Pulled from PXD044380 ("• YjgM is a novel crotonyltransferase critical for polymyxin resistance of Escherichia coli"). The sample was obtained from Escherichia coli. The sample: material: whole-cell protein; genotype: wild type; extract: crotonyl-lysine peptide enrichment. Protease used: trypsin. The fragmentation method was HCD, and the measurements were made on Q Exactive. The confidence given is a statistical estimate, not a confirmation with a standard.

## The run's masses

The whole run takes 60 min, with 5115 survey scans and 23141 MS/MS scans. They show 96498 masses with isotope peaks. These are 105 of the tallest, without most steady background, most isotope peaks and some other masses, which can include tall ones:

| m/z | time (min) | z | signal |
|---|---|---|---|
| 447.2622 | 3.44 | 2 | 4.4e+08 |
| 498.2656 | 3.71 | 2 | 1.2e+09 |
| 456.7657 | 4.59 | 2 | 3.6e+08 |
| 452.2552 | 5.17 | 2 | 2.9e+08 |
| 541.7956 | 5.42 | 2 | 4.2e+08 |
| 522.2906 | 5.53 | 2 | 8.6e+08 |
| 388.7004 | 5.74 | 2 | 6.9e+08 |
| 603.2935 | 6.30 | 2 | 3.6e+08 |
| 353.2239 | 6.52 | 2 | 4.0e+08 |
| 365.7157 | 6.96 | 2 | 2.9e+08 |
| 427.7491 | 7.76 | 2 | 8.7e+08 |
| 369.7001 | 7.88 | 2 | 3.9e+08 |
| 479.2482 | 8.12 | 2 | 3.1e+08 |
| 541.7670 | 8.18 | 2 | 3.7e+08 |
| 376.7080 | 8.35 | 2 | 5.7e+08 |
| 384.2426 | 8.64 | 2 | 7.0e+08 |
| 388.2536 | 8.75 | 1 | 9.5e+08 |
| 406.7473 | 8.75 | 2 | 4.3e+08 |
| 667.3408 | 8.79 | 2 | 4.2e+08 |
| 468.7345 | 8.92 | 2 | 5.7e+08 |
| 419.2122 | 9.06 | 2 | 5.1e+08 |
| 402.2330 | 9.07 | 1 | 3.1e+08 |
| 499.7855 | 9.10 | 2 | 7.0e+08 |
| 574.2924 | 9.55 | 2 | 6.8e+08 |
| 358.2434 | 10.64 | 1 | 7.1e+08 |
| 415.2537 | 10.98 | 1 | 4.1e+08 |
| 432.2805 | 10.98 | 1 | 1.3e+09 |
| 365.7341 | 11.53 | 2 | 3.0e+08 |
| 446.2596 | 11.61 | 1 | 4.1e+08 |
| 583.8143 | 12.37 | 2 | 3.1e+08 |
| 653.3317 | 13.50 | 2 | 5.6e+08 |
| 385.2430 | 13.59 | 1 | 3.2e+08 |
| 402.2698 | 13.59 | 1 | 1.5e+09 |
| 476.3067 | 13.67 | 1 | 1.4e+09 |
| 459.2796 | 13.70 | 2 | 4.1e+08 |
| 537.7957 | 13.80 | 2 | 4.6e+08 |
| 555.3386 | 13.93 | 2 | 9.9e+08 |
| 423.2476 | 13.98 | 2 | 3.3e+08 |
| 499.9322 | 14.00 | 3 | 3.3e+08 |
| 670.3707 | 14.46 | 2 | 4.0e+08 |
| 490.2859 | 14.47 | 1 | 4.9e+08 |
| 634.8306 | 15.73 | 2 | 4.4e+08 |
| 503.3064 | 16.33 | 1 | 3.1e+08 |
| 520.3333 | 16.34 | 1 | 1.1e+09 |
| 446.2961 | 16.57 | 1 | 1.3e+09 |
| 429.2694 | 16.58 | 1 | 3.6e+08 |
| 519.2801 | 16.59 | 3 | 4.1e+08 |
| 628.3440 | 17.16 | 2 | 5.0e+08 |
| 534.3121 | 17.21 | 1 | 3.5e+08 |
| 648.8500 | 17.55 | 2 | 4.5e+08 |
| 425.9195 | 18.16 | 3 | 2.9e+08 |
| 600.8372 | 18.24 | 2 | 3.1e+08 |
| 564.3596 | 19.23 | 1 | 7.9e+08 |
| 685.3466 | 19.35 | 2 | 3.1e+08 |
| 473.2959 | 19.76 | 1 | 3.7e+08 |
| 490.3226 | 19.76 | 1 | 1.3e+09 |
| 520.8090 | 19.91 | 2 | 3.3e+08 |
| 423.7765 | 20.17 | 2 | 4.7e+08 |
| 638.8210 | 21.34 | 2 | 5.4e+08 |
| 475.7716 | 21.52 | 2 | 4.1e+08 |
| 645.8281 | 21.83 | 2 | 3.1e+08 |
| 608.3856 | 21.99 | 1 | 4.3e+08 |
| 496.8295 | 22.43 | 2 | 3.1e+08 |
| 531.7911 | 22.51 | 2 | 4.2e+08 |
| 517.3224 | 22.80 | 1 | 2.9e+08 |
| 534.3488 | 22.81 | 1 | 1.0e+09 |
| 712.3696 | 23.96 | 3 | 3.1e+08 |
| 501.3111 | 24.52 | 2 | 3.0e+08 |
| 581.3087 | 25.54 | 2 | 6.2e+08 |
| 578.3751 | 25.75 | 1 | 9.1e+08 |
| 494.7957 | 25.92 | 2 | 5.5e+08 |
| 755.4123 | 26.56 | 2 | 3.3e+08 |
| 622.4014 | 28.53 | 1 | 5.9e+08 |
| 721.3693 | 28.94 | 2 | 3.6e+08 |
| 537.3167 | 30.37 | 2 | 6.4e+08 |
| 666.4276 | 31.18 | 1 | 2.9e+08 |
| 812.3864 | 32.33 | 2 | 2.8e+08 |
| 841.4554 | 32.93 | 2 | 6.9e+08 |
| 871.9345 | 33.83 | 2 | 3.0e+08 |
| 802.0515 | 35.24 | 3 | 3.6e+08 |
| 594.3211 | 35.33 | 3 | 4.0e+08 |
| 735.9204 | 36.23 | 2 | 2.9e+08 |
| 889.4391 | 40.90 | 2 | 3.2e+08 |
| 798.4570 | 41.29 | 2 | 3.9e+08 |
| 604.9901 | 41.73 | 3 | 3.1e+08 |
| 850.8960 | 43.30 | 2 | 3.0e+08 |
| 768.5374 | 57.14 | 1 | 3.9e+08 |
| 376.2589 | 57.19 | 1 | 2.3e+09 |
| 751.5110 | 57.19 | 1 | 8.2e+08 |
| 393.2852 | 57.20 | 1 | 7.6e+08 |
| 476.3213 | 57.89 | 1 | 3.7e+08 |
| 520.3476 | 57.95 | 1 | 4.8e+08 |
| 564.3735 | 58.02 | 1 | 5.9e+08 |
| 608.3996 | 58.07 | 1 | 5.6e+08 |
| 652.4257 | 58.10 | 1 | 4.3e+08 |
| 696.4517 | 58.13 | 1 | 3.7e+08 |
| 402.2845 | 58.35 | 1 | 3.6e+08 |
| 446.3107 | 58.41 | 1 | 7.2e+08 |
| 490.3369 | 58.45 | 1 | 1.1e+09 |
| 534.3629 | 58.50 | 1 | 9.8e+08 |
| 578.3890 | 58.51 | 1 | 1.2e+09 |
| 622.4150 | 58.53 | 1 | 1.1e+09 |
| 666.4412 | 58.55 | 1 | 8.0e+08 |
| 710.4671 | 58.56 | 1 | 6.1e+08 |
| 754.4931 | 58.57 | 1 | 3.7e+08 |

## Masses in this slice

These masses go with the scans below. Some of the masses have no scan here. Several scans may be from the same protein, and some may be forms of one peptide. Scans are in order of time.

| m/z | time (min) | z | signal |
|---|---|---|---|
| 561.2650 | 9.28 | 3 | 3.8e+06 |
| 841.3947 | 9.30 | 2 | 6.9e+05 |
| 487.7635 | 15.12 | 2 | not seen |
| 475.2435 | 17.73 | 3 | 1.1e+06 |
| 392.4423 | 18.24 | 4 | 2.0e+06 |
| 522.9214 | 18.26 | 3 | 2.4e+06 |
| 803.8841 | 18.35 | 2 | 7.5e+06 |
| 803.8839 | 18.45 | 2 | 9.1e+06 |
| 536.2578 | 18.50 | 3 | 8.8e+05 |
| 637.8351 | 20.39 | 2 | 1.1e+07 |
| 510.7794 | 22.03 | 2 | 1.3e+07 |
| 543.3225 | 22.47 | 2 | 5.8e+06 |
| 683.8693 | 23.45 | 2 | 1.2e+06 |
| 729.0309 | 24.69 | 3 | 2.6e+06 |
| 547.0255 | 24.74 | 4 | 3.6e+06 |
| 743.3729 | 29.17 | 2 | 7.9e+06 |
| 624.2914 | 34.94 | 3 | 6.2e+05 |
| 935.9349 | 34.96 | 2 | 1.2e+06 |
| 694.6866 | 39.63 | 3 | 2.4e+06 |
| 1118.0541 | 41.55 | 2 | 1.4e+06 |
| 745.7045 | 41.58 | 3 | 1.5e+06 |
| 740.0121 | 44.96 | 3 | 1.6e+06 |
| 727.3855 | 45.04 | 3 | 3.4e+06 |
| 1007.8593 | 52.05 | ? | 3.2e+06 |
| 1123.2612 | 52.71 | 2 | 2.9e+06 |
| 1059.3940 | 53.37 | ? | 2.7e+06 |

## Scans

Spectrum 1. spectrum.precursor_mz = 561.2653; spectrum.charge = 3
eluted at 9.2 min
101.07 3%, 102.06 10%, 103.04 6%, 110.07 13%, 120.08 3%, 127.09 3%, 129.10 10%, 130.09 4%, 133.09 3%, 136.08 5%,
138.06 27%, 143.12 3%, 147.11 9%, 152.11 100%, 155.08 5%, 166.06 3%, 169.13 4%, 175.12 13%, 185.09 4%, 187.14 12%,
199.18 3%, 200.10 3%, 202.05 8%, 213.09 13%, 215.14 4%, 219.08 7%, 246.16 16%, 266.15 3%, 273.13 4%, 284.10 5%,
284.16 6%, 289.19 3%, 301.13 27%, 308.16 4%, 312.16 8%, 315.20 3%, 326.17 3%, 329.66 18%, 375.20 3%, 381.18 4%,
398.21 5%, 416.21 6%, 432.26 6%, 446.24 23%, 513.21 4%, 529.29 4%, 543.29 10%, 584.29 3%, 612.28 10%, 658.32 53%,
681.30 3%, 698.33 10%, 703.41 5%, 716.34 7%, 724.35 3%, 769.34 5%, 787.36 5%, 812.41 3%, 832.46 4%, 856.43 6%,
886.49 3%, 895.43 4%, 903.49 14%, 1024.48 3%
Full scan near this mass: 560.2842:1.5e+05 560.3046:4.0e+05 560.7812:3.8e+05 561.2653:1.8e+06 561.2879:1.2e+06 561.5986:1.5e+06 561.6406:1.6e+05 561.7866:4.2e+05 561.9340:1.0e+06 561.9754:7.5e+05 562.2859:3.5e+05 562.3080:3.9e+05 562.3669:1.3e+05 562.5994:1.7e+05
Assigned peaks:
175.12 → y1 +R
246.16 → y2 +A
375.20 → y3 +E
446.24 → y4 +A
658.32 → y6 +PD
329.66 → y6^2
787.36 → y7 +E
301.13 → b2 +YH
513.21 → b4 +PD
612.28 → b5 +V
895.43 → b7 +SK[+68.0262]
1024.48 → b8 +E
769.34 → y7-18
681.30 → b6-18
273.13 → a2
584.29 → a5
312.16 → internal PDV
724.35 → internal PDVSK[+68.0262]E
102.06 → Imm-E
110.07 → Imm-H
136.08 → Imm-Y
Peptide: YHPDVSK[+68.0262]EPDAEAR (prob. 99%)

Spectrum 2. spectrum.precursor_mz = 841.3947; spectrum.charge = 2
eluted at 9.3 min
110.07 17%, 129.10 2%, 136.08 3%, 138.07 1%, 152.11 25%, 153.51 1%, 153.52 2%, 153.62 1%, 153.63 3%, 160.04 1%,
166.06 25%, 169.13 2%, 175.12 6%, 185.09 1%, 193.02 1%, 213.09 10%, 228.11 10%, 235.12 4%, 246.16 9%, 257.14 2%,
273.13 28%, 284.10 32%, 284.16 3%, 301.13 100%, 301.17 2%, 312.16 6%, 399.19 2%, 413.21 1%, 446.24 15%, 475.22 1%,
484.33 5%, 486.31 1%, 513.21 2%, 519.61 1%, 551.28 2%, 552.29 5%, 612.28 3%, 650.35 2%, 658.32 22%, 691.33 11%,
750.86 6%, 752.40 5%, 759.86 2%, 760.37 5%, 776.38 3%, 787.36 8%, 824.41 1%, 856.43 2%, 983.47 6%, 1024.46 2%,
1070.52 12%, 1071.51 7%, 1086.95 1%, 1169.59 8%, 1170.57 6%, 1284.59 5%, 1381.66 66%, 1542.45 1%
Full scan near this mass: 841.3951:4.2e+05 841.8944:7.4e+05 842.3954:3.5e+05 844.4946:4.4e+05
Same neutral mass as scan 1, in a different charge state and at about the same time. Recurring here: scan 1's b4, b5, b8, y1, y2, y4, y6 and y7.
Assigned peaks:
175.12 → y1 +R
246.16 → y2 +A
446.24 → y4 +AE
658.32 → y6 +PD
787.36 → y7 +E
983.47 → y8 +K[+68.0262]
1070.52 → y9 +S
1169.59 → y10 +V
1284.59 → y11 +D
1381.66 → y12 +P
691.33 → y12^2
759.86 → y13^2 +H
301.13 → b2 +YH
513.21 → b4 +PD
612.28 → b5 +V
1024.46 → b8 +SK[+68.0262]E
750.86 → y13-18^2
273.13 → a2
185.09 → internal PD-28
213.09 → internal PD
235.12 → internal HP
284.16 → internal SK[+68.0262]
312.16 → internal PDV
399.19 → internal PDVS
110.07 → Imm-H
136.08 → Imm-Y
Peptide: YHPDVSK[+68.0262]EPDAEAR (prob. 99%)

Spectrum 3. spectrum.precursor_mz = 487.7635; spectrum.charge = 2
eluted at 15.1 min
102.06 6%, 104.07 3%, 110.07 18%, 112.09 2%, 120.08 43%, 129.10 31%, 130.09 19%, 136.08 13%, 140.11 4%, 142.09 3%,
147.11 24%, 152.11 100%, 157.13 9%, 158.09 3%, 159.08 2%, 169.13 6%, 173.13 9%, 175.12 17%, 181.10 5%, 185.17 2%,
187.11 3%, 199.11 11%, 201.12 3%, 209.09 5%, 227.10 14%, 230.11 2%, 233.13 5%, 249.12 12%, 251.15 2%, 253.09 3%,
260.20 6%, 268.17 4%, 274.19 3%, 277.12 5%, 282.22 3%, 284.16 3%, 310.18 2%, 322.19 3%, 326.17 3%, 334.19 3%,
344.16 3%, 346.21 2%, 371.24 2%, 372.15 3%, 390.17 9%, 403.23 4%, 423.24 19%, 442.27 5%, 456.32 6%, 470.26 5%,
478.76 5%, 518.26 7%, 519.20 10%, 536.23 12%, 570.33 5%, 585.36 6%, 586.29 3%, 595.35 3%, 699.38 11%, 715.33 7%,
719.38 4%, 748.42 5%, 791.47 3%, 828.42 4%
Assigned peaks:
147.11 → y1 +K
260.20 → y2 +I
585.36 → y4 +K[+68.0262]E
423.24 → y6^2 +M[+15.9949]I
390.17 → b3 +EM[+15.9949]I
586.29 → b4 +K[+68.0262]
715.33 → b5 +E
828.42 → b6 +I
129.10 → y1-18
130.09 → y1-17
326.17 → b3-64
372.15 → b3-18
102.06 → a1
478.76 → prec-18^2
Peptide: EM[+15.9949]IK[+68.0262]EIK (prob. 95%)

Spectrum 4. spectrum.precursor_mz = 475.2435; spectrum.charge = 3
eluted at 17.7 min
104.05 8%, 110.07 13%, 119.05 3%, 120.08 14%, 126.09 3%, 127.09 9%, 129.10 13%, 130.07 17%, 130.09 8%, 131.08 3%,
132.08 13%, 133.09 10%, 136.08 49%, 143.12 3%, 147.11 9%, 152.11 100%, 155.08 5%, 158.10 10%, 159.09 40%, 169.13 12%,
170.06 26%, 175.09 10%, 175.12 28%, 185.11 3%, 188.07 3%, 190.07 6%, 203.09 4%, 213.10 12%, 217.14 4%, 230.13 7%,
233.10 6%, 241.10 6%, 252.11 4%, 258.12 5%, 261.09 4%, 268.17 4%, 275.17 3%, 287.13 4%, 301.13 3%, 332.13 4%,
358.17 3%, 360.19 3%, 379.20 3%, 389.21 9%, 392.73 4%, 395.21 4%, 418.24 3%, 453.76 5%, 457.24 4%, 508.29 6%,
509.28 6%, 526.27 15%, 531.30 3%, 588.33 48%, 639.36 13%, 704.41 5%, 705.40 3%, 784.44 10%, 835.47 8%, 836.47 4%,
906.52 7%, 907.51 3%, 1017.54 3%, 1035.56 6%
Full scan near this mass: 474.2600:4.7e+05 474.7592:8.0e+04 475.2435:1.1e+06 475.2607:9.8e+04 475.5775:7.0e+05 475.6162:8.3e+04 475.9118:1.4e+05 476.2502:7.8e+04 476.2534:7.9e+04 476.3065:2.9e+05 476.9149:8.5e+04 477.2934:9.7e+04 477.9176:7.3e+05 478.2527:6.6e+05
Assigned peaks:
147.11 → y1 +K
275.17 → y3 +GA
389.21 → y4 +N
526.27 → y5 +H
639.36 → y6 +I
835.47 → y7 +K[+68.0262]
418.24 → y7^2
906.52 → y8 +A
453.76 → y8^2
1035.56 → y9 +E
258.12 → b2 +WA
129.10 → y1-18
130.09 → y1-17
1017.54 → y9-18
509.28 → y9-18^2
230.13 → a2
332.13 → internal AME
104.05 → Imm-M
110.07 → Imm-H
159.09 → Imm-W
Peptide: WAMEAK[+68.0262]IHNGAK (prob. 99%)

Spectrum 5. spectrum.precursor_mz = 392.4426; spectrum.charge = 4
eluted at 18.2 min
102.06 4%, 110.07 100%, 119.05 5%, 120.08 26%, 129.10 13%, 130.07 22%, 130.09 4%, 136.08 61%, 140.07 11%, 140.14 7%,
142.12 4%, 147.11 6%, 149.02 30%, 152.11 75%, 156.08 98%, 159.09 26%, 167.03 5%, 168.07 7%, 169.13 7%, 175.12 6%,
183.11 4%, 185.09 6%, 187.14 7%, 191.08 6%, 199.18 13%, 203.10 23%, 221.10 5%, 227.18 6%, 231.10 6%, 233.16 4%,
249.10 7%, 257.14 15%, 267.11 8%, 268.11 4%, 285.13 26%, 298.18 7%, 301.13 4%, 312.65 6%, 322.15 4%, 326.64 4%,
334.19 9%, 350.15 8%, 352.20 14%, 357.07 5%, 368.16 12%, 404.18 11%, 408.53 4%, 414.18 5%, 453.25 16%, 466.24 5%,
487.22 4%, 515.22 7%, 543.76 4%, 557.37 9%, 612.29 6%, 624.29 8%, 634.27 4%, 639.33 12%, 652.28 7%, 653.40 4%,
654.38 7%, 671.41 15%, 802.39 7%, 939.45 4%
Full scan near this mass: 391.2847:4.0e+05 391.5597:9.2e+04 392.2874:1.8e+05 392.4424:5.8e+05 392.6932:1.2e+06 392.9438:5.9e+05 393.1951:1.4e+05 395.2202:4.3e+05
Assigned peaks:
156.08 → y1 +H
352.20 → y2 +K[+68.0262]
453.25 → y3 +T
639.33 → y4 +W
802.39 → y5 +Y
939.45 → y6 +H
543.76 → y7^2 +F
612.29 → y8^2 +H
408.53 → y8^3
334.19 → y2-18
187.14 → a2
203.10 → internal TE-28
231.10 → internal TE
249.10 → internal EH-18
257.14 → internal HF-28
267.11 → internal EH
285.13 → internal HF
298.18 → internal TK[+68.0262]
301.13 → internal HY
322.15 → internal YW-28
350.15 → internal YW
368.16 → internal TEH
414.18 → internal EHF
515.22 → internal TEHF
634.27 → internal FHYW
102.06 → Imm-E
110.07 → Imm-H
120.08 → Imm-F
136.08 → Imm-Y
159.09 → Imm-W
Peptide: LTEHFHYWTK[+68.0262]H (prob. 90%)

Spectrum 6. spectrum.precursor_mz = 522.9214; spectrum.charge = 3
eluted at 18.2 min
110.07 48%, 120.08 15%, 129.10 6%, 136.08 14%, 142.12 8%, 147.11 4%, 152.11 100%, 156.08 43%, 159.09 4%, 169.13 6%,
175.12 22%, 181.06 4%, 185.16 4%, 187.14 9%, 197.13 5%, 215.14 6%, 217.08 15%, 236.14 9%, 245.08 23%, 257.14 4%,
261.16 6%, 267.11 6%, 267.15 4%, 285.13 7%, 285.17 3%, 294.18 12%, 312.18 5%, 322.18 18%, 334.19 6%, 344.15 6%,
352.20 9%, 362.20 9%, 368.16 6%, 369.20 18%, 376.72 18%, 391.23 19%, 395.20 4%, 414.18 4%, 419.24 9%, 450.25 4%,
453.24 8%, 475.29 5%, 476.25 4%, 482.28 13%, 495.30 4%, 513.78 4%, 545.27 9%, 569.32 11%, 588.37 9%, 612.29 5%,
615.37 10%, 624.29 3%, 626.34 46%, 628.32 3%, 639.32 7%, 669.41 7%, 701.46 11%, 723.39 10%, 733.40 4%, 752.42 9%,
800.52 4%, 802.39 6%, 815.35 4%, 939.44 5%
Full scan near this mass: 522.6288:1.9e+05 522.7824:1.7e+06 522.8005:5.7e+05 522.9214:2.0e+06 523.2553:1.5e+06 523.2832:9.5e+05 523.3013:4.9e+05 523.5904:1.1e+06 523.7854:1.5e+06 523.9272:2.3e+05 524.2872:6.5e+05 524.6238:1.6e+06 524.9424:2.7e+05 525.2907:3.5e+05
The same neutral mass as scan 5, in a different charge state and at about the same time. The peaks in common include that scan's y1, y2, y3, y4, y5, y6 and y8^2.
Assigned peaks:
156.08 → y1 +H
352.20 → y2 +K[+68.0262]
453.24 → y3 +T
639.32 → y4 +W
802.39 → y5 +Y
939.44 → y6 +H
612.29 → y8^2 +HF
215.14 → b2 +LT
334.19 → y2-18
197.13 → b2-18
187.14 → a2
368.16 → internal TEH
414.18 → internal EHF
110.07 → Imm-H
120.08 → Imm-F
136.08 → Imm-Y
159.09 → Imm-W
Peptide: LTEHFHYWTK[+68.0262]H (prob. 90%)

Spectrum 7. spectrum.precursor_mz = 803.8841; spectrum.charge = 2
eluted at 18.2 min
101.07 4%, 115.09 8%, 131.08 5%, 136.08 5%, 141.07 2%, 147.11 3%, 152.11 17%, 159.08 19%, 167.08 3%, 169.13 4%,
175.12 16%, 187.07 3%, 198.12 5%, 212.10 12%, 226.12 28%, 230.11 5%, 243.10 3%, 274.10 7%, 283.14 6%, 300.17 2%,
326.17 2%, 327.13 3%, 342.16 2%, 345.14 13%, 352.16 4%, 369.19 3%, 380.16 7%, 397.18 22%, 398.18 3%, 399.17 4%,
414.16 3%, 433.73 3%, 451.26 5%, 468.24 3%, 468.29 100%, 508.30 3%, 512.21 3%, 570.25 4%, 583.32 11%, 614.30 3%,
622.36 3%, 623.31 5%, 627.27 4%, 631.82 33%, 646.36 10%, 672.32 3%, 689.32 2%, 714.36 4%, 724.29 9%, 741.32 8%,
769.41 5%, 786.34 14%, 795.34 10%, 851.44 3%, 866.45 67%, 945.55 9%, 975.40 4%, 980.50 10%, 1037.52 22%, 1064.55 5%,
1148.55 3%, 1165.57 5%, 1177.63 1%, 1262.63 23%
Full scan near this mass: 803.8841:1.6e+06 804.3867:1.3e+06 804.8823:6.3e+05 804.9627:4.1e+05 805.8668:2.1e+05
Assigned peaks:
175.12 → y1 +R
468.29 → y3 +PK[+68.0262]
583.32 → y4 +D
866.45 → y6 +PW
980.50 → y7 +N
1037.52 → y8 +G
1165.57 → y9 +Q
1262.63 → y10 +P
631.82 → y10^2
159.08 → b2 +AS
230.11 → b3 +A
345.14 → b4 +D
570.25 → b6 +PQ
627.27 → b7 +G
741.32 → b8 +N
451.26 → y3-17
1148.55 → y9-17
623.31 → y10-17^2
141.07 → b2-18
212.10 → b3-18
327.13 → b4-18
724.29 → b8-17
131.08 → a2
187.07 → internal AD
198.12 → internal PQ-28
226.12 → internal PQ
274.10 → internal SAD
283.14 → internal PQG
397.18 → internal PQGN
398.18 → internal NPW
399.17 → internal PWD
101.07 → Imm-Q
Peptide: ASADPQGNPWDPK[+68.0262]R (prob. 99%)

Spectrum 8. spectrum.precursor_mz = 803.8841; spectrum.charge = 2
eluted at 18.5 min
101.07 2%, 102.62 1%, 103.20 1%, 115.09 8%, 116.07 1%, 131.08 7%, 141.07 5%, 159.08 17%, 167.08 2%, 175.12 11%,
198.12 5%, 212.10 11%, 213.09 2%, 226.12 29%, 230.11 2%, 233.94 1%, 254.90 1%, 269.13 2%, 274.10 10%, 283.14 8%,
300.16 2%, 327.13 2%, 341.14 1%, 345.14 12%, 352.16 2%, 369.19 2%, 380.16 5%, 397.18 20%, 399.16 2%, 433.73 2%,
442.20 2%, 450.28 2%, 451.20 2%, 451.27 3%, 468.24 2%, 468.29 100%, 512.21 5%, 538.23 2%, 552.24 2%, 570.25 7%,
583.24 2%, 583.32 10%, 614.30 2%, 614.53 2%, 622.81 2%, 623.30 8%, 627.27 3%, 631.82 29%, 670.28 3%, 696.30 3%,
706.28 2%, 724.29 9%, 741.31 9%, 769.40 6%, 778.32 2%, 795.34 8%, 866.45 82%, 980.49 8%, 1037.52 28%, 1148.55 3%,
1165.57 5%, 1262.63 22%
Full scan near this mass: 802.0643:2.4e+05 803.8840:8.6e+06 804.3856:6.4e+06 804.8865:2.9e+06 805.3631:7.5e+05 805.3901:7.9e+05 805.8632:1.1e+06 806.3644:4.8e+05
The same precursor as scan 7 and at about the same time. Recurring here: that scan's y3, y4, y6, y7, y8, y9, y10 and y10^2.
Assigned peaks:
175.12 → y1 +R
468.29 → y3 +PK[+68.0262]
583.32 → y4 +D
769.40 → y5 +W
866.45 → y6 +P
980.49 → y7 +N
1037.52 → y8 +G
1165.57 → y9 +Q
1262.63 → y10 +P
631.82 → y10^2
159.08 → b2 +AS
230.11 → b3 +A
345.14 → b4 +D
442.20 → b5 +P
570.25 → b6 +Q
627.27 → b7 +G
741.31 → b8 +N
450.28 → y3-18
451.27 → y3-17
1148.55 → y9-17
622.81 → y10-18^2
623.30 → y10-17^2
141.07 → b2-18
212.10 → b3-18
327.13 → b4-18
552.24 → b6-18
724.29 → b8-17
131.08 → a2
198.12 → internal PQ-28
213.09 → internal DP
226.12 → internal PQ
269.13 → internal GNP
274.10 → internal SAD
283.14 → internal PQG
341.14 → internal DPQ
397.18 → internal PQGN
399.16 → internal PWD
101.07 → Imm-Q
Peptide: ASADPQGNPWDPK[+68.0262]R (prob. 99%)

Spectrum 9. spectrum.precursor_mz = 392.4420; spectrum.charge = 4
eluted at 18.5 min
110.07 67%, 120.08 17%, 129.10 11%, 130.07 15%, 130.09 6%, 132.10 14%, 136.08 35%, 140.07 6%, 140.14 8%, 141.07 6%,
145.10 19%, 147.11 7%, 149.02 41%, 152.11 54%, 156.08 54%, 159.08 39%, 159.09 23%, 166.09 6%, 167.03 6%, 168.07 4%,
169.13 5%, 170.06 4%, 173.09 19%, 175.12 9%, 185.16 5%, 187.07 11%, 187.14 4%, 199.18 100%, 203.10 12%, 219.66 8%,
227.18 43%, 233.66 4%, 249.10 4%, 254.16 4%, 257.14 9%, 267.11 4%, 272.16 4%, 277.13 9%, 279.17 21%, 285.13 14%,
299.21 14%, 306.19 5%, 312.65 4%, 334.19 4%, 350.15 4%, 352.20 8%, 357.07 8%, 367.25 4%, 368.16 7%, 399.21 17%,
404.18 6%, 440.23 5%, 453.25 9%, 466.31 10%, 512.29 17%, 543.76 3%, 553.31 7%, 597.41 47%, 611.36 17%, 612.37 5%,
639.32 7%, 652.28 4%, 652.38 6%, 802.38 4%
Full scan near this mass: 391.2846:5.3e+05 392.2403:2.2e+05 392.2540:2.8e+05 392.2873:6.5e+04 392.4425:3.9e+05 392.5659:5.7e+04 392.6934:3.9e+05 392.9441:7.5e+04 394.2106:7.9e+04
Same precursor as scan 5 and at about the same time. Recurring here: that scan's y1, y2, y3, y4, y5 and y7^2.
Assigned peaks:
156.08 → y1 +H
352.20 → y2 +K[+68.0262]
453.25 → y3 +T
639.32 → y4 +W
802.38 → y5 +Y
543.76 → y7^2 +FH
334.19 → y2-18
187.14 → a2
350.15 → internal TEH-18
368.16 → internal TEH
110.07 → Imm-H
120.08 → Imm-F
136.08 → Imm-Y
159.09 → Imm-W
Peptide: LTEHFHYWTK[+68.0262]H (prob. 75%)

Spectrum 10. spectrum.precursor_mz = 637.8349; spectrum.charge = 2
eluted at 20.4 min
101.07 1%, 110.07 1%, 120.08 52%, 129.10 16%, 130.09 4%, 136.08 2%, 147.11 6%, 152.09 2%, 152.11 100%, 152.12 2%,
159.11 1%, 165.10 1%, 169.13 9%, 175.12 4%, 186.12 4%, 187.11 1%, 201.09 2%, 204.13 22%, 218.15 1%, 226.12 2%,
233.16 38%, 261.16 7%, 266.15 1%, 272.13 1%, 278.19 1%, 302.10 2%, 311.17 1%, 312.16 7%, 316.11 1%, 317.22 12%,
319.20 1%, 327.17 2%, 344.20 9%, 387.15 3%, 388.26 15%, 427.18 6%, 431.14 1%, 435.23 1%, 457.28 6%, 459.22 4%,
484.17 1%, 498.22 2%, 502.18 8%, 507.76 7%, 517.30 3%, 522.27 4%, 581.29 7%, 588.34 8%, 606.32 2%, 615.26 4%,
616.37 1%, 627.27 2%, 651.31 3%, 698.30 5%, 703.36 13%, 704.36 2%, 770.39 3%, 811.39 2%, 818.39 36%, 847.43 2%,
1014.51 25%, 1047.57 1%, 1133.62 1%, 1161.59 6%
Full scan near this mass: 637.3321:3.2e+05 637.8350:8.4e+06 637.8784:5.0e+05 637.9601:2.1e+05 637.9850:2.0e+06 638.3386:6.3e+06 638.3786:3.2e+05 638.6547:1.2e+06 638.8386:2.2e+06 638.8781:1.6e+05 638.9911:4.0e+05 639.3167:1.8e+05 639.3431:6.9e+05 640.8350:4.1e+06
Assigned peaks:
147.11 → y1 +K
204.13 → y2 +G
317.22 → y3 +L
388.26 → y4 +A
517.30 → y5 +E
588.34 → y6 +A
703.36 → y7 +D
818.39 → y8 +D
1014.51 → y9 +K[+68.0262]
507.76 → y9^2
581.29 → y10^2 +F
261.16 → b2 +IF
457.28 → b3 +K[+68.0262]
129.10 → y1-18
130.09 → y1-17
186.12 → y2-18
187.11 → y2-17
233.16 → a2
201.09 → internal AE
272.13 → internal AEA
302.10 → internal DDA
312.16 → internal K[+68.0262]D
344.20 → internal FK[+68.0262]
387.15 → internal DAEA
431.14 → internal DDAE
459.22 → internal FK[+68.0262]D
498.22 → internal K[+68.0262]DDA
120.08 → Imm-F
Peptide: IFK[+68.0262]DDAEALGK (prob. 99%)

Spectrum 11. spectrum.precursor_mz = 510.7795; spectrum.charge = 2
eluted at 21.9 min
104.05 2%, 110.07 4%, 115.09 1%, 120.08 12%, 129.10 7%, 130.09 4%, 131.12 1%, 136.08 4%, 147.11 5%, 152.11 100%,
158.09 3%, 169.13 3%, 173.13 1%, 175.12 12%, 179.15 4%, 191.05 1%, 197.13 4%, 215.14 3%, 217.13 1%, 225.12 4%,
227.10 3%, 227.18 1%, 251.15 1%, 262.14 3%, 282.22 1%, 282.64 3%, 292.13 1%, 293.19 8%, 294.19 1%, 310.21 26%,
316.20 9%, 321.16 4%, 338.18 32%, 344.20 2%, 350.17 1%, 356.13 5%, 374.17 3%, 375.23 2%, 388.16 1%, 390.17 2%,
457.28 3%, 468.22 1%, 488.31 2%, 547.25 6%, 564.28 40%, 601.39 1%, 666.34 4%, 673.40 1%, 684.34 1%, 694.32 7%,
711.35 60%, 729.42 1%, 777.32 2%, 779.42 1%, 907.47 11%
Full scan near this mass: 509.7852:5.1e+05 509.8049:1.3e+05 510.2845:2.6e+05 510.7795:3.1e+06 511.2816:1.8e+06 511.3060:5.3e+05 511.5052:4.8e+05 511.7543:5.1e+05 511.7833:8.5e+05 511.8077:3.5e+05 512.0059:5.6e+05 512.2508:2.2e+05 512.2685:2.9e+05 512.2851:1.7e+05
Assigned peaks:
175.12 → y1 +R
338.18 → y2 +Y
564.28 → y4 +PE
282.64 → y4^2
711.35 → y5 +F
907.47 → y6 +K[+68.0262]
310.21 → b2 +LK[+68.0262]
457.28 → b3 +F
158.09 → y1-17
321.16 → y2-17
547.25 → y4-17
694.32 → y5-17
293.19 → b2-17
666.34 → b5-17
282.22 → a2
227.10 → internal PE
316.20 → internal K[+68.0262]F-28
344.20 → internal K[+68.0262]F
390.17 → internal PEY
120.08 → Imm-F
136.08 → Imm-Y
Peptide: LK[+68.0262]FPEYR (prob. 99%)

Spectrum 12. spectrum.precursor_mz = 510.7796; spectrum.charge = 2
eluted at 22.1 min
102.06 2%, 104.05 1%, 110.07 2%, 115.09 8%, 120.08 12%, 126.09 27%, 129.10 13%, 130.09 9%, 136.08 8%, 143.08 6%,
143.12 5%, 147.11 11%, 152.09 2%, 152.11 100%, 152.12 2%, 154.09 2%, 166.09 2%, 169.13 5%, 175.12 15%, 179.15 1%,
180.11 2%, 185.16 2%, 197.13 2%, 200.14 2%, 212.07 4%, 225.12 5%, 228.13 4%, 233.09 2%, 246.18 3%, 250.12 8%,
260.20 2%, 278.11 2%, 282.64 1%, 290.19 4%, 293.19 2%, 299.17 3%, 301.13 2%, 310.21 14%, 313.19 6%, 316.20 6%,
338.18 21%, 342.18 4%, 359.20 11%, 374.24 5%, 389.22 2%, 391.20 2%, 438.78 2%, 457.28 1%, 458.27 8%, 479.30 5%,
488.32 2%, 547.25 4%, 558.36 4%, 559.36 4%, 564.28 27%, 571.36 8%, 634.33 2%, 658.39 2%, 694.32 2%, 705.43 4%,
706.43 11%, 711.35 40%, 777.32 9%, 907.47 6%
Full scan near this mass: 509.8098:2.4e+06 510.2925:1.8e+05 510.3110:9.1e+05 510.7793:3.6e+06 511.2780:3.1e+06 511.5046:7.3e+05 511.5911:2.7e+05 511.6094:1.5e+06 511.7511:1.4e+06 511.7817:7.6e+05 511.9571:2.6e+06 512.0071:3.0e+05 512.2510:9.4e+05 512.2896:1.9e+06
Same precursor as scan 11 and at about the same time. The peaks in common include that scan's b2, b3, y1, y2, y4, y4^2, y5 and y6.
Assigned peaks:
175.12 → y1 +R
338.18 → y2 +Y
564.28 → y4 +PE
282.64 → y4^2
711.35 → y5 +F
907.47 → y6 +K[+68.0262]
310.21 → b2 +LK[+68.0262]
457.28 → b3 +F
547.25 → y4-17
694.32 → y5-17
293.19 → b2-17
102.06 → Imm-E
120.08 → Imm-F
136.08 → Imm-Y
Peptide: LK[+68.0262]FPEYR (prob. 99%)

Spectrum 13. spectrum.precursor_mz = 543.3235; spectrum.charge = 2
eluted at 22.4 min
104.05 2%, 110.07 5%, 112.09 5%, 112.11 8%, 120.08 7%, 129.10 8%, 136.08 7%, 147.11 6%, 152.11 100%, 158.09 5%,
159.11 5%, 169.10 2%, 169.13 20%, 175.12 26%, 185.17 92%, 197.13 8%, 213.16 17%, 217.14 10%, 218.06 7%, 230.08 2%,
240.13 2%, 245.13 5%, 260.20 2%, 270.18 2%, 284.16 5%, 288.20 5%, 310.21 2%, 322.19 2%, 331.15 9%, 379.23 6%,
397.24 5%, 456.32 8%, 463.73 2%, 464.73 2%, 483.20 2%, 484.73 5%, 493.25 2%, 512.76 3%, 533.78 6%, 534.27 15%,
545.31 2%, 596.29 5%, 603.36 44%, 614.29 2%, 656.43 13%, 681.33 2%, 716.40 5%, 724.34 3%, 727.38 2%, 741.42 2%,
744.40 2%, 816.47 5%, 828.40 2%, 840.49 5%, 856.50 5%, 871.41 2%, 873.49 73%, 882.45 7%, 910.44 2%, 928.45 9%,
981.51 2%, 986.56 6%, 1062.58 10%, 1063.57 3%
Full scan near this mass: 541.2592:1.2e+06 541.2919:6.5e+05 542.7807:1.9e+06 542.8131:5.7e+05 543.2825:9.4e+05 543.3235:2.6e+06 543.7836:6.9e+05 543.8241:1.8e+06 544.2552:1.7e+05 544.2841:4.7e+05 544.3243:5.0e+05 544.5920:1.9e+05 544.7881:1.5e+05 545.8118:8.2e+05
Assigned peaks:
147.11 → y1 +K
260.20 → y2 +L
456.32 → y3 +K[+68.0262]
656.43 → y5 +LS
816.47 → y6 +C[+57.0215]
873.49 → y7 +G
986.56 → y8 +I
213.16 → b2 +VI
270.18 → b3 +G
129.10 → y1-18
185.17 → a2
331.15 → internal IGC[+57.0215]
379.23 → internal LSK[+68.0262]-18
397.24 → internal LSK[+68.0262]
Peptide: VIGC[+57.0215]LSK[+68.0262]LK (prob. 99%)

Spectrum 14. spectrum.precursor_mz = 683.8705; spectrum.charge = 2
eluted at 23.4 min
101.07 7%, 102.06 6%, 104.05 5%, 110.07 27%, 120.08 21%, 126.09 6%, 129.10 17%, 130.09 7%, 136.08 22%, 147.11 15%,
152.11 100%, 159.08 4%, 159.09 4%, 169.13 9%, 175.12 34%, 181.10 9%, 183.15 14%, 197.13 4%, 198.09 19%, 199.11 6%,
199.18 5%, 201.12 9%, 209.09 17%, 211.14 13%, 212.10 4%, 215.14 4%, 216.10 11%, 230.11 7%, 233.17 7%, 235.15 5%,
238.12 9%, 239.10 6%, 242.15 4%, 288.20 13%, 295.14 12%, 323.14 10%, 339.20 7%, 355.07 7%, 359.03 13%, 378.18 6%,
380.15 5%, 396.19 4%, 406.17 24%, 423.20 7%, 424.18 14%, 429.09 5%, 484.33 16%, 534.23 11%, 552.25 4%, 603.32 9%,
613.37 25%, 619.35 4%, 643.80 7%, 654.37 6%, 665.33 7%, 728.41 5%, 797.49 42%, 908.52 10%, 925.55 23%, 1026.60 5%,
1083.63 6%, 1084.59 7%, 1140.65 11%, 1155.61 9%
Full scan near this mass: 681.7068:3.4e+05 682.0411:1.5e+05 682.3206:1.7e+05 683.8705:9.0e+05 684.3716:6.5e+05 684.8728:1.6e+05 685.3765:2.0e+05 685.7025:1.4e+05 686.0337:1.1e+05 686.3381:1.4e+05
Assigned peaks:
175.12 → y1 +R
288.20 → y2 +L
484.33 → y3 +K[+68.0262]
613.37 → y4 +E
797.49 → y6 +LA
925.55 → y7 +Q
1026.60 → y8 +T
1083.63 → y9 +G
1140.65 → y10 +G
619.35 → y11^2 +P
908.52 → y7-17
209.09 → b2-18
323.14 → b4-18
424.18 → b5-18
552.25 → b6-18
665.33 → b7-18
102.06 → a1
199.11 → a2
198.09 → internal GGT-18
212.10 → internal PGG
216.10 → internal GGT
101.07 → Imm-Q
Peptide: EPGGTQLAEK[+68.0262]LR (prob. 99%)

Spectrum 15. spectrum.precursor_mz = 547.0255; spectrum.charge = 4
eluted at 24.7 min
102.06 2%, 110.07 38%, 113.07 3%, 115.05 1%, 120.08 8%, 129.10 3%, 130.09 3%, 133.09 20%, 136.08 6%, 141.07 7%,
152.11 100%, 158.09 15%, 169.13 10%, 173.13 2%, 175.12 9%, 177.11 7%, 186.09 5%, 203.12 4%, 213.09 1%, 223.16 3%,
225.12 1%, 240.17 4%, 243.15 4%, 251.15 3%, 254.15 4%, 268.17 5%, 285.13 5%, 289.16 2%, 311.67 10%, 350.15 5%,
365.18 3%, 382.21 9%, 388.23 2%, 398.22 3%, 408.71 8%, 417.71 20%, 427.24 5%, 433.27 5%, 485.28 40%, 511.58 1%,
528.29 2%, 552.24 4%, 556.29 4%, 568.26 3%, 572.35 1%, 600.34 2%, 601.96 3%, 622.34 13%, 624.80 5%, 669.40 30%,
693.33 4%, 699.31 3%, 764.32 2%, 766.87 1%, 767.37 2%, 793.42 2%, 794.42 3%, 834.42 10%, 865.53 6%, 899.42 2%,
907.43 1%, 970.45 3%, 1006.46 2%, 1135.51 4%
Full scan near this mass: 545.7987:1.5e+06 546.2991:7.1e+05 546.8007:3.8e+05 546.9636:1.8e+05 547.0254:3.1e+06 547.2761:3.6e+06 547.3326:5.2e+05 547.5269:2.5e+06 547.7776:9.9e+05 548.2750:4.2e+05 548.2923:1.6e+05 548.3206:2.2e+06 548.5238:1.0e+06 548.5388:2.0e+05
Assigned peaks:
175.12 → y1 +R
289.16 → y2 +N
388.23 → y3 +V
485.28 → y4 +P
243.15 → y4^2
622.34 → y5 +H
311.67 → y5^2
834.42 → y7 +PD
417.71 → y7^2
1006.46 → y9 +GD
1135.51 → y10 +E
568.26 → y10^2
624.80 → y11^2 +I
693.33 → y12^2 +H
766.87 → y13^2 +F
511.58 → y13^3
601.96 → y16^3 +ASI
186.09 → b2 +NA
382.21 → b3 +K[+68.0262]
899.42 → b16^2
408.71 → y7-18^2
365.18 → b3-17
158.09 → a2
213.09 → internal DP
223.16 → internal HI-28
240.17 → internal AK[+68.0262]-28
251.15 → internal HI
268.17 → internal AK[+68.0262]
285.13 → internal FH
350.15 → internal PDH
398.22 → internal IFH
102.06 → Imm-E
110.07 → Imm-H
120.08 → Imm-F
767.37 → y13^2 13C
Peptide: NAK[+68.0262]ASIFHIEGDPDHPVNR (prob. 99%)

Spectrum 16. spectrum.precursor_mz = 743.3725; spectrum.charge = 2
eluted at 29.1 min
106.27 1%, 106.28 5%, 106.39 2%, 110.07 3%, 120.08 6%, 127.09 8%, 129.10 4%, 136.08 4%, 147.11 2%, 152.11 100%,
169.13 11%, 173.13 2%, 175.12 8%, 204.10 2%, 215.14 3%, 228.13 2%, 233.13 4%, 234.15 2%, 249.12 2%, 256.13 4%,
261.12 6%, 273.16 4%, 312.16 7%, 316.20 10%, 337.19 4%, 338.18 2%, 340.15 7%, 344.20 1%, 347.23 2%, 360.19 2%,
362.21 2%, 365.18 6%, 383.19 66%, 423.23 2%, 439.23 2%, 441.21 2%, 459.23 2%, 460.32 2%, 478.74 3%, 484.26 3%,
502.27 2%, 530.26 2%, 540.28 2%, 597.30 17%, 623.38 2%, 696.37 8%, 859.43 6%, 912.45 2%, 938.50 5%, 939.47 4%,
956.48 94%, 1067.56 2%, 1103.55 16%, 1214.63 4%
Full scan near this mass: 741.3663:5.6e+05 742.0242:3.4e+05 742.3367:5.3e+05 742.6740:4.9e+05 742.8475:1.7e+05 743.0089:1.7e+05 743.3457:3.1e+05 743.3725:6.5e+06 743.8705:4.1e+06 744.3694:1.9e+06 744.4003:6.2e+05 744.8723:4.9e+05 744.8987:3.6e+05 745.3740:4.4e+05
Assigned peaks:
175.12 → y1 +R
338.18 → y2 +Y
439.23 → y3 +T
540.28 → y4 +T
597.30 → y5 +G
696.37 → y6 +V
859.43 → y7 +Y
956.48 → y8 +P
478.74 → y8^2
1103.55 → y9 +F
383.19 → b3 +ADK[+68.0262]
530.26 → b4 +F
365.18 → b3-18
502.27 → a4
233.13 → internal PY-28
261.12 → internal PY
312.16 → internal DK[+68.0262]
316.20 → internal K[+68.0262]F-28
344.20 → internal K[+68.0262]F
360.19 → internal PYV
459.23 → internal DK[+68.0262]F
120.08 → Imm-F
136.08 → Imm-Y
Peptide: ADK[+68.0262]FPYVGTTYR (prob. 99%)

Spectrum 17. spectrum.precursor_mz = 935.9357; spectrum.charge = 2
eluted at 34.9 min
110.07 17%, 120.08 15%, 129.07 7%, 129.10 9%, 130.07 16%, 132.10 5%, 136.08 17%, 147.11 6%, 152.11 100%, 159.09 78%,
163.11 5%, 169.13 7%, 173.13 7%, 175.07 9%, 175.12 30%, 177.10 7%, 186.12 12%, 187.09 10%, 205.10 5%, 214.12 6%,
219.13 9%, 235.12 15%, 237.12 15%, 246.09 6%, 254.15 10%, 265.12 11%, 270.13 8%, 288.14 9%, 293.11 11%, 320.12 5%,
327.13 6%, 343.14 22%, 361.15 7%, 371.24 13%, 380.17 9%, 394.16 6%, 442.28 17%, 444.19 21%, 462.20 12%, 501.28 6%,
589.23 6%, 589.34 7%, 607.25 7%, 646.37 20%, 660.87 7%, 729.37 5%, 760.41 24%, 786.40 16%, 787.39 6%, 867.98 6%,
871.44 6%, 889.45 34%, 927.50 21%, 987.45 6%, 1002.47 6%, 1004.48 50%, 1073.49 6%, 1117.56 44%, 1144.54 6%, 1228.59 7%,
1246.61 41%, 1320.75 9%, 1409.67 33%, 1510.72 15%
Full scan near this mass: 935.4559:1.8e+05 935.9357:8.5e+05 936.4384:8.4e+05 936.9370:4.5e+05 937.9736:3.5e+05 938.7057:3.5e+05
Assigned peaks:
175.12 → y1 +R
371.24 → y2 +K[+68.0262]
442.28 → y3 +A
589.34 → y4 +F
646.37 → y5 +G
760.41 → y6 +N
889.45 → y7 +E
1004.48 → y8 +D
1117.56 → y9 +L
1246.61 → y10 +E
1409.67 → y11 +Y
1510.72 → y12 +T
175.07 → b2 +SS
361.15 → b3 +W
462.20 → b4 +T
871.44 → y7-18
987.45 → y8-17
1228.59 → y10-18
343.14 → b3-18
444.19 → b4-18
607.25 → b5-18
177.10 → internal GF-28
205.10 → internal GF
237.12 → internal TY-28
265.12 → internal TY
270.13 → internal WT-18
288.14 → internal WT
293.11 → internal YE
394.16 → internal TYE
120.08 → Imm-F
136.08 → Imm-Y
159.09 → Imm-W
Peptide: SSWTYELDENGFAK[+68.0262]R (prob. 99%)

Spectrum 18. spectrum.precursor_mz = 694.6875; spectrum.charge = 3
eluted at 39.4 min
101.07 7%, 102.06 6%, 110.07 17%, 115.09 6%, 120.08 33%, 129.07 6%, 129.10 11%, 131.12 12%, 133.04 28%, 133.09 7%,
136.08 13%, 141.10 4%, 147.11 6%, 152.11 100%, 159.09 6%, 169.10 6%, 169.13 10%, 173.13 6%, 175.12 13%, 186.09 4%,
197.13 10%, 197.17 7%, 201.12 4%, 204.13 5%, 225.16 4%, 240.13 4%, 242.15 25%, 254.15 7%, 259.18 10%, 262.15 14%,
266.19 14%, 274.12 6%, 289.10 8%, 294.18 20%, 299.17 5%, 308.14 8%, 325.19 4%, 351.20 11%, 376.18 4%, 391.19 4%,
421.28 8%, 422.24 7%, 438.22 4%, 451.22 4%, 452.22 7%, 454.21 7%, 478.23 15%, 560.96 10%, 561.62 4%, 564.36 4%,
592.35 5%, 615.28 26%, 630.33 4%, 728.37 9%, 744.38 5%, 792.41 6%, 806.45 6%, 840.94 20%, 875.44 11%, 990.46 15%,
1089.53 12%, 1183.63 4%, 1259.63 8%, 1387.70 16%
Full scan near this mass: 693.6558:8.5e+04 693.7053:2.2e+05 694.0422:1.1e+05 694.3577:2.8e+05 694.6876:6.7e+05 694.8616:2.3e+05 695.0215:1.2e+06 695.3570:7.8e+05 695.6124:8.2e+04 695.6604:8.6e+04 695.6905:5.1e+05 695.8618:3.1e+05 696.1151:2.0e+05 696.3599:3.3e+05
Assigned peaks:
175.12 → y1 +R
262.15 → y2 +S
391.19 → y3 +E
478.23 → y4 +S
615.28 → y5 +H
308.14 → y5^2
728.37 → y6 +I
875.44 → y7 +F
438.22 → y7^2
990.46 → y8 +D
1089.53 → y9 +V
1259.63 → y11 +GL
630.33 → y11^2
1387.70 → y13 +GA
792.41 → y14^2 +K[+68.0262]
840.94 → y15^2 +P
129.07 → b2 +GA
242.15 → b3 +L
101.07 → a2
186.09 → internal GAG
299.17 → internal GAGL
325.19 → internal K[+68.0262]GA
351.20 → internal PK[+68.0262]G
422.24 → internal PK[+68.0262]GA
454.21 → internal C[+57.0215]PK[+68.0262]
592.35 → internal PK[+68.0262]GAGL
102.06 → Imm-E
110.07 → Imm-H
120.08 → Imm-F
133.04 → Imm-C(cam)
Peptide: GALC[+57.0215]PK[+68.0262]GAGLVDFIHSESR (prob. 99%)

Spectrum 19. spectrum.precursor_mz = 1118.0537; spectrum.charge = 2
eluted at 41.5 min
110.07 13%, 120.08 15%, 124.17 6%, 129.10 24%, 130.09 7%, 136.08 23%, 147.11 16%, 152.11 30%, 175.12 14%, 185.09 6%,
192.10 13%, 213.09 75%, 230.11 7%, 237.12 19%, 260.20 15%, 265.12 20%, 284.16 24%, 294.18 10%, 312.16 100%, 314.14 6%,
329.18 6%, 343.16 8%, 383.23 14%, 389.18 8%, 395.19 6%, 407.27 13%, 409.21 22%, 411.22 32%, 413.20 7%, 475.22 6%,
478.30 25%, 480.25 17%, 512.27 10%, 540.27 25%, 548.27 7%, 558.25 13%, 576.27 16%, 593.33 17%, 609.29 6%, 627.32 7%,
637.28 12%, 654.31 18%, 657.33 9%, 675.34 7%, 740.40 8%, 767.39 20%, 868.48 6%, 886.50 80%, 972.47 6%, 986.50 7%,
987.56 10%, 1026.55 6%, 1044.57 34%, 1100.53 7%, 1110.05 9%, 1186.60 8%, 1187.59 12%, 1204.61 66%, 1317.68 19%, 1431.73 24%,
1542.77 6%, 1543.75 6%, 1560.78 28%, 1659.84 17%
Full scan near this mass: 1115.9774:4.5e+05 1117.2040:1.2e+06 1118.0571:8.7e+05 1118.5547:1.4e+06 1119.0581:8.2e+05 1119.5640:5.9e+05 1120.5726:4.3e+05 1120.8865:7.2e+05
Assigned peaks:
147.11 → y1 +K
260.20 → y2 +L
407.27 → y3 +F
478.30 → y4 +A
593.33 → y5 +D
886.50 → y7 +PK[+68.0262]
987.56 → y8 +T
1044.57 → y9 +G
1204.61 → y10 +C[+57.0215]
1317.68 → y11 +I
1431.73 → y12 +N
1560.78 → y13 +E
1659.84 → y14 +V
265.12 → b2 +YT
576.27 → b5 +PDV
675.34 → b6 +V
129.10 → y1-18
130.09 → y1-17
1186.60 → y10-18
1187.59 → y10-17
1542.77 → y13-18
1543.75 → y13-17
558.25 → b5-18
657.33 → b6-18
237.12 → a2
548.27 → a5
185.09 → internal PD-28
213.09 → internal PD
284.16 → internal K[+68.0262]D-28
294.18 → internal PK[+68.0262]
312.16 → internal K[+68.0262]D
314.14 → internal TPD
343.16 → internal VEN
409.21 → internal PK[+68.0262]D
411.22 → internal PDVV
413.20 → internal TPDV
480.25 → internal PK[+68.0262]DA
540.27 → internal PDVVE
627.32 → internal PK[+68.0262]DAF
654.31 → internal PDVVEN
740.40 → internal PK[+68.0262]DAFL
120.08 → Imm-F
136.08 → Imm-Y
Peptide: YTPDVVENIC[+57.0215]GTPK[+68.0262]DAFLK (prob. 99%)

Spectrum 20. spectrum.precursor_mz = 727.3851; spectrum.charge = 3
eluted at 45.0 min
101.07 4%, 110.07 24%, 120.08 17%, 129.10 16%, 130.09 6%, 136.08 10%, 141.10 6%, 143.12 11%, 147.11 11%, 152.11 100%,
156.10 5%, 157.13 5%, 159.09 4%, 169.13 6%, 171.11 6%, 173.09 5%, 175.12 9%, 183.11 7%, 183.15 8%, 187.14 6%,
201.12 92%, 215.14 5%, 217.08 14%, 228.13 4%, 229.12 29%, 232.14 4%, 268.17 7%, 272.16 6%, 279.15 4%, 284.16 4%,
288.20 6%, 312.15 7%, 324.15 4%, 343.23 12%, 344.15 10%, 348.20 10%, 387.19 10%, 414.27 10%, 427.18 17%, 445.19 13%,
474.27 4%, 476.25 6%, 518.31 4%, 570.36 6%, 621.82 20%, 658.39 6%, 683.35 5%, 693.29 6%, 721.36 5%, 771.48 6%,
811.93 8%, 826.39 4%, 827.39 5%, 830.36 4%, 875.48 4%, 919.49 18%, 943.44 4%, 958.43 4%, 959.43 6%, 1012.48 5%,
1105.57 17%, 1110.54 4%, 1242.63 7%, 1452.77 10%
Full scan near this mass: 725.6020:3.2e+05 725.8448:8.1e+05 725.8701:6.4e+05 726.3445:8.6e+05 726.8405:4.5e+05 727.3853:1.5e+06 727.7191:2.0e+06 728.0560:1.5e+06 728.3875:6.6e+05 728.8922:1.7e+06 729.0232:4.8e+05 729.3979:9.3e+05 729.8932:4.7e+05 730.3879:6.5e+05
Assigned peaks:
147.11 → y1 +K
343.23 → y2 +K[+68.0262]
414.27 → y3 +A
570.36 → y5 +GV
919.49 → y8 +GYE
1105.57 → y9 +W
1242.63 → y10 +H
621.82 → y10^2
1452.77 → y12 +PI
811.93 → y14^2 +GI
229.12 → b2 +DI
344.15 → b3 +D
445.19 → b4 +T
129.10 → y1-18
130.09 → y1-17
427.18 → b4-18
201.12 → a2
143.12 → internal IG-28
171.11 → internal IG
187.14 → internal TI-28
215.14 → internal TI
217.08 → internal DT
228.13 → internal GVA
268.17 → internal AK[+68.0262]
272.16 → internal TIG
324.15 → internal HW
348.20 → internal PIH
387.19 → internal DTIG
110.07 → Imm-H
136.08 → Imm-Y
159.09 → Imm-W
Peptide: DIDTIGIPIHWGYEGVAK[+68.0262]K (prob. 99%)

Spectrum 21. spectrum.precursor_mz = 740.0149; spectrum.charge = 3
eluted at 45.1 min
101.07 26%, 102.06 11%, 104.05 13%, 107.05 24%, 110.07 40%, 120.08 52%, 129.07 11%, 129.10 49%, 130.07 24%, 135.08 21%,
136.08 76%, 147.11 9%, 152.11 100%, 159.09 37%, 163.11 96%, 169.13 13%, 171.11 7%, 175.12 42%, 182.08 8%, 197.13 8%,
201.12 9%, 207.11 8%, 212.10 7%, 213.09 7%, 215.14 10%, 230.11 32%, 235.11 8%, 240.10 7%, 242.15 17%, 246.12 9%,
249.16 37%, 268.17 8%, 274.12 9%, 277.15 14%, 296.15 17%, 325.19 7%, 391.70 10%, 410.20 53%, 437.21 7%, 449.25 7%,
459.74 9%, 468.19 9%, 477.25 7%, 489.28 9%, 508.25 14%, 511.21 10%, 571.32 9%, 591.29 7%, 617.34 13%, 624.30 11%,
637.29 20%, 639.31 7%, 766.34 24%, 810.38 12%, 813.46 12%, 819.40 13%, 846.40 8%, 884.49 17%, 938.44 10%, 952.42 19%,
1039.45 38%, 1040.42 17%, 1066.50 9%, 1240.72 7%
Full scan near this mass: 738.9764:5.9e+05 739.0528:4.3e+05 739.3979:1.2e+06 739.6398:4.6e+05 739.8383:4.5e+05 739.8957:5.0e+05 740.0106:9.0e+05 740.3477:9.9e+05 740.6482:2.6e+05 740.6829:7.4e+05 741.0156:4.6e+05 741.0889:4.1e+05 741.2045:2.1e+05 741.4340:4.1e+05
Assigned peaks:
175.12 → y1 +R
437.21 → y3 +FD
508.25 → y4 +A
637.29 → y5 +E
766.34 → y6 +E
952.42 → y7 +W
1039.45 → y8 +S
624.30 → b6
810.38 → b7 +W
938.44 → b8 +Q
1066.50 → b9 +Q
101.07 → Imm-Q
102.06 → Imm-E
120.08 → Imm-F
159.09 → Imm-W
Peptide: APGSDK[+68.0262]WQQISWEEAFDR (prob. 99%)

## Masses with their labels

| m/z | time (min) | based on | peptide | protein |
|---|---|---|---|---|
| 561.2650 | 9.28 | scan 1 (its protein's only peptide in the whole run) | YHPDVSK[+68.0262]EPDAEAR | cbpA (rests on one peptide) |
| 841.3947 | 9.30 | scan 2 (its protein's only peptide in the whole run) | YHPDVSK[+68.0262]EPDAEAR | cbpA (rests on one peptide) |
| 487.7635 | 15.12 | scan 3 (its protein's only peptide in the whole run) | EM[+15.9949]IK[+68.0262]EIK | DUF551 domain-containing protein (A0A4P8BA52) (rests on one peptide) |
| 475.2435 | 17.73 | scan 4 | WAMEAK[+68.0262]IHNGAK | fdoG |
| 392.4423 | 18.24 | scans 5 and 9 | LTEHFHYWTK[+68.0262]H | fdoG |
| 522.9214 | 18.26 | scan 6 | LTEHFHYWTK[+68.0262]H | fdoG |
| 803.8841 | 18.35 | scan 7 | ASADPQGNPWDPK[+68.0262]R | fdoG |
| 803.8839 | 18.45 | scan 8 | ASADPQGNPWDPK[+68.0262]R | fdoG |
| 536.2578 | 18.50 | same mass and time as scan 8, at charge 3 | ASADPQGNPWDPK[+68.0262]R | fdoG |
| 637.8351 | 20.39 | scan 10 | IFK[+68.0262]DDAEALGK | fdoG |
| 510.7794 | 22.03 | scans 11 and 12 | LK[+68.0262]FPEYR | fdoG |
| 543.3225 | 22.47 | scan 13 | VIGC[+57.0215]LSK[+68.0262]LK | fdoG |
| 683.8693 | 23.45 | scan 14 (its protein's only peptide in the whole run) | EPGGTQLAEK[+68.0262]LR | tmk (rests on one peptide) |
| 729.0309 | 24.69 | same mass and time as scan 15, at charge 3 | NAK[+68.0262]ASIFHIEGDPDHPVNR | fdoG |
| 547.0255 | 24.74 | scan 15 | NAK[+68.0262]ASIFHIEGDPDHPVNR | fdoG |
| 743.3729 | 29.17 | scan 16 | ADK[+68.0262]FPYVGTTYR | fdoG |
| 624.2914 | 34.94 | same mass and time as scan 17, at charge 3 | SSWTYELDENGFAK[+68.0262]R | fdoG |
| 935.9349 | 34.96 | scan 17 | SSWTYELDENGFAK[+68.0262]R | fdoG |
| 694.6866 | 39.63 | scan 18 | GALC[+57.0215]PK[+68.0262]GAGLVDFIHSESR | fdoG |
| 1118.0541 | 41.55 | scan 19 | YTPDVVENIC[+57.0215]GTPK[+68.0262]DAFLK | fdoG |
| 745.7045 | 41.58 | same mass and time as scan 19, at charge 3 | YTPDVVENIC[+57.0215]GTPK[+68.0262]DAFLK | fdoG |
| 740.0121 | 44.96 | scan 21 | APGSDK[+68.0262]WQQISWEEAFDR | fdoG |
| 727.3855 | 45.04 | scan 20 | DIDTIGIPIHWGYEGVAK[+68.0262]K | fdoG |
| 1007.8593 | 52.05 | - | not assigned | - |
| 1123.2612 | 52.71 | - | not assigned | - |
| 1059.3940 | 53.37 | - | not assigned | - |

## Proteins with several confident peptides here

- Scans 4, 5, 6, 7, 8, 10, 11, 12, 13, 15, 16, 17, 18, 19, 20 and 21: 13 peptides of Formate dehydrogenase-O major subunit (fdoG, P32176). These scans cover residues 70-132, 243-254, 336-350, 371-389, 569-577, 783-796, 875-908 and 967-985 of its 1016 residues. Scan 9 may belong here too.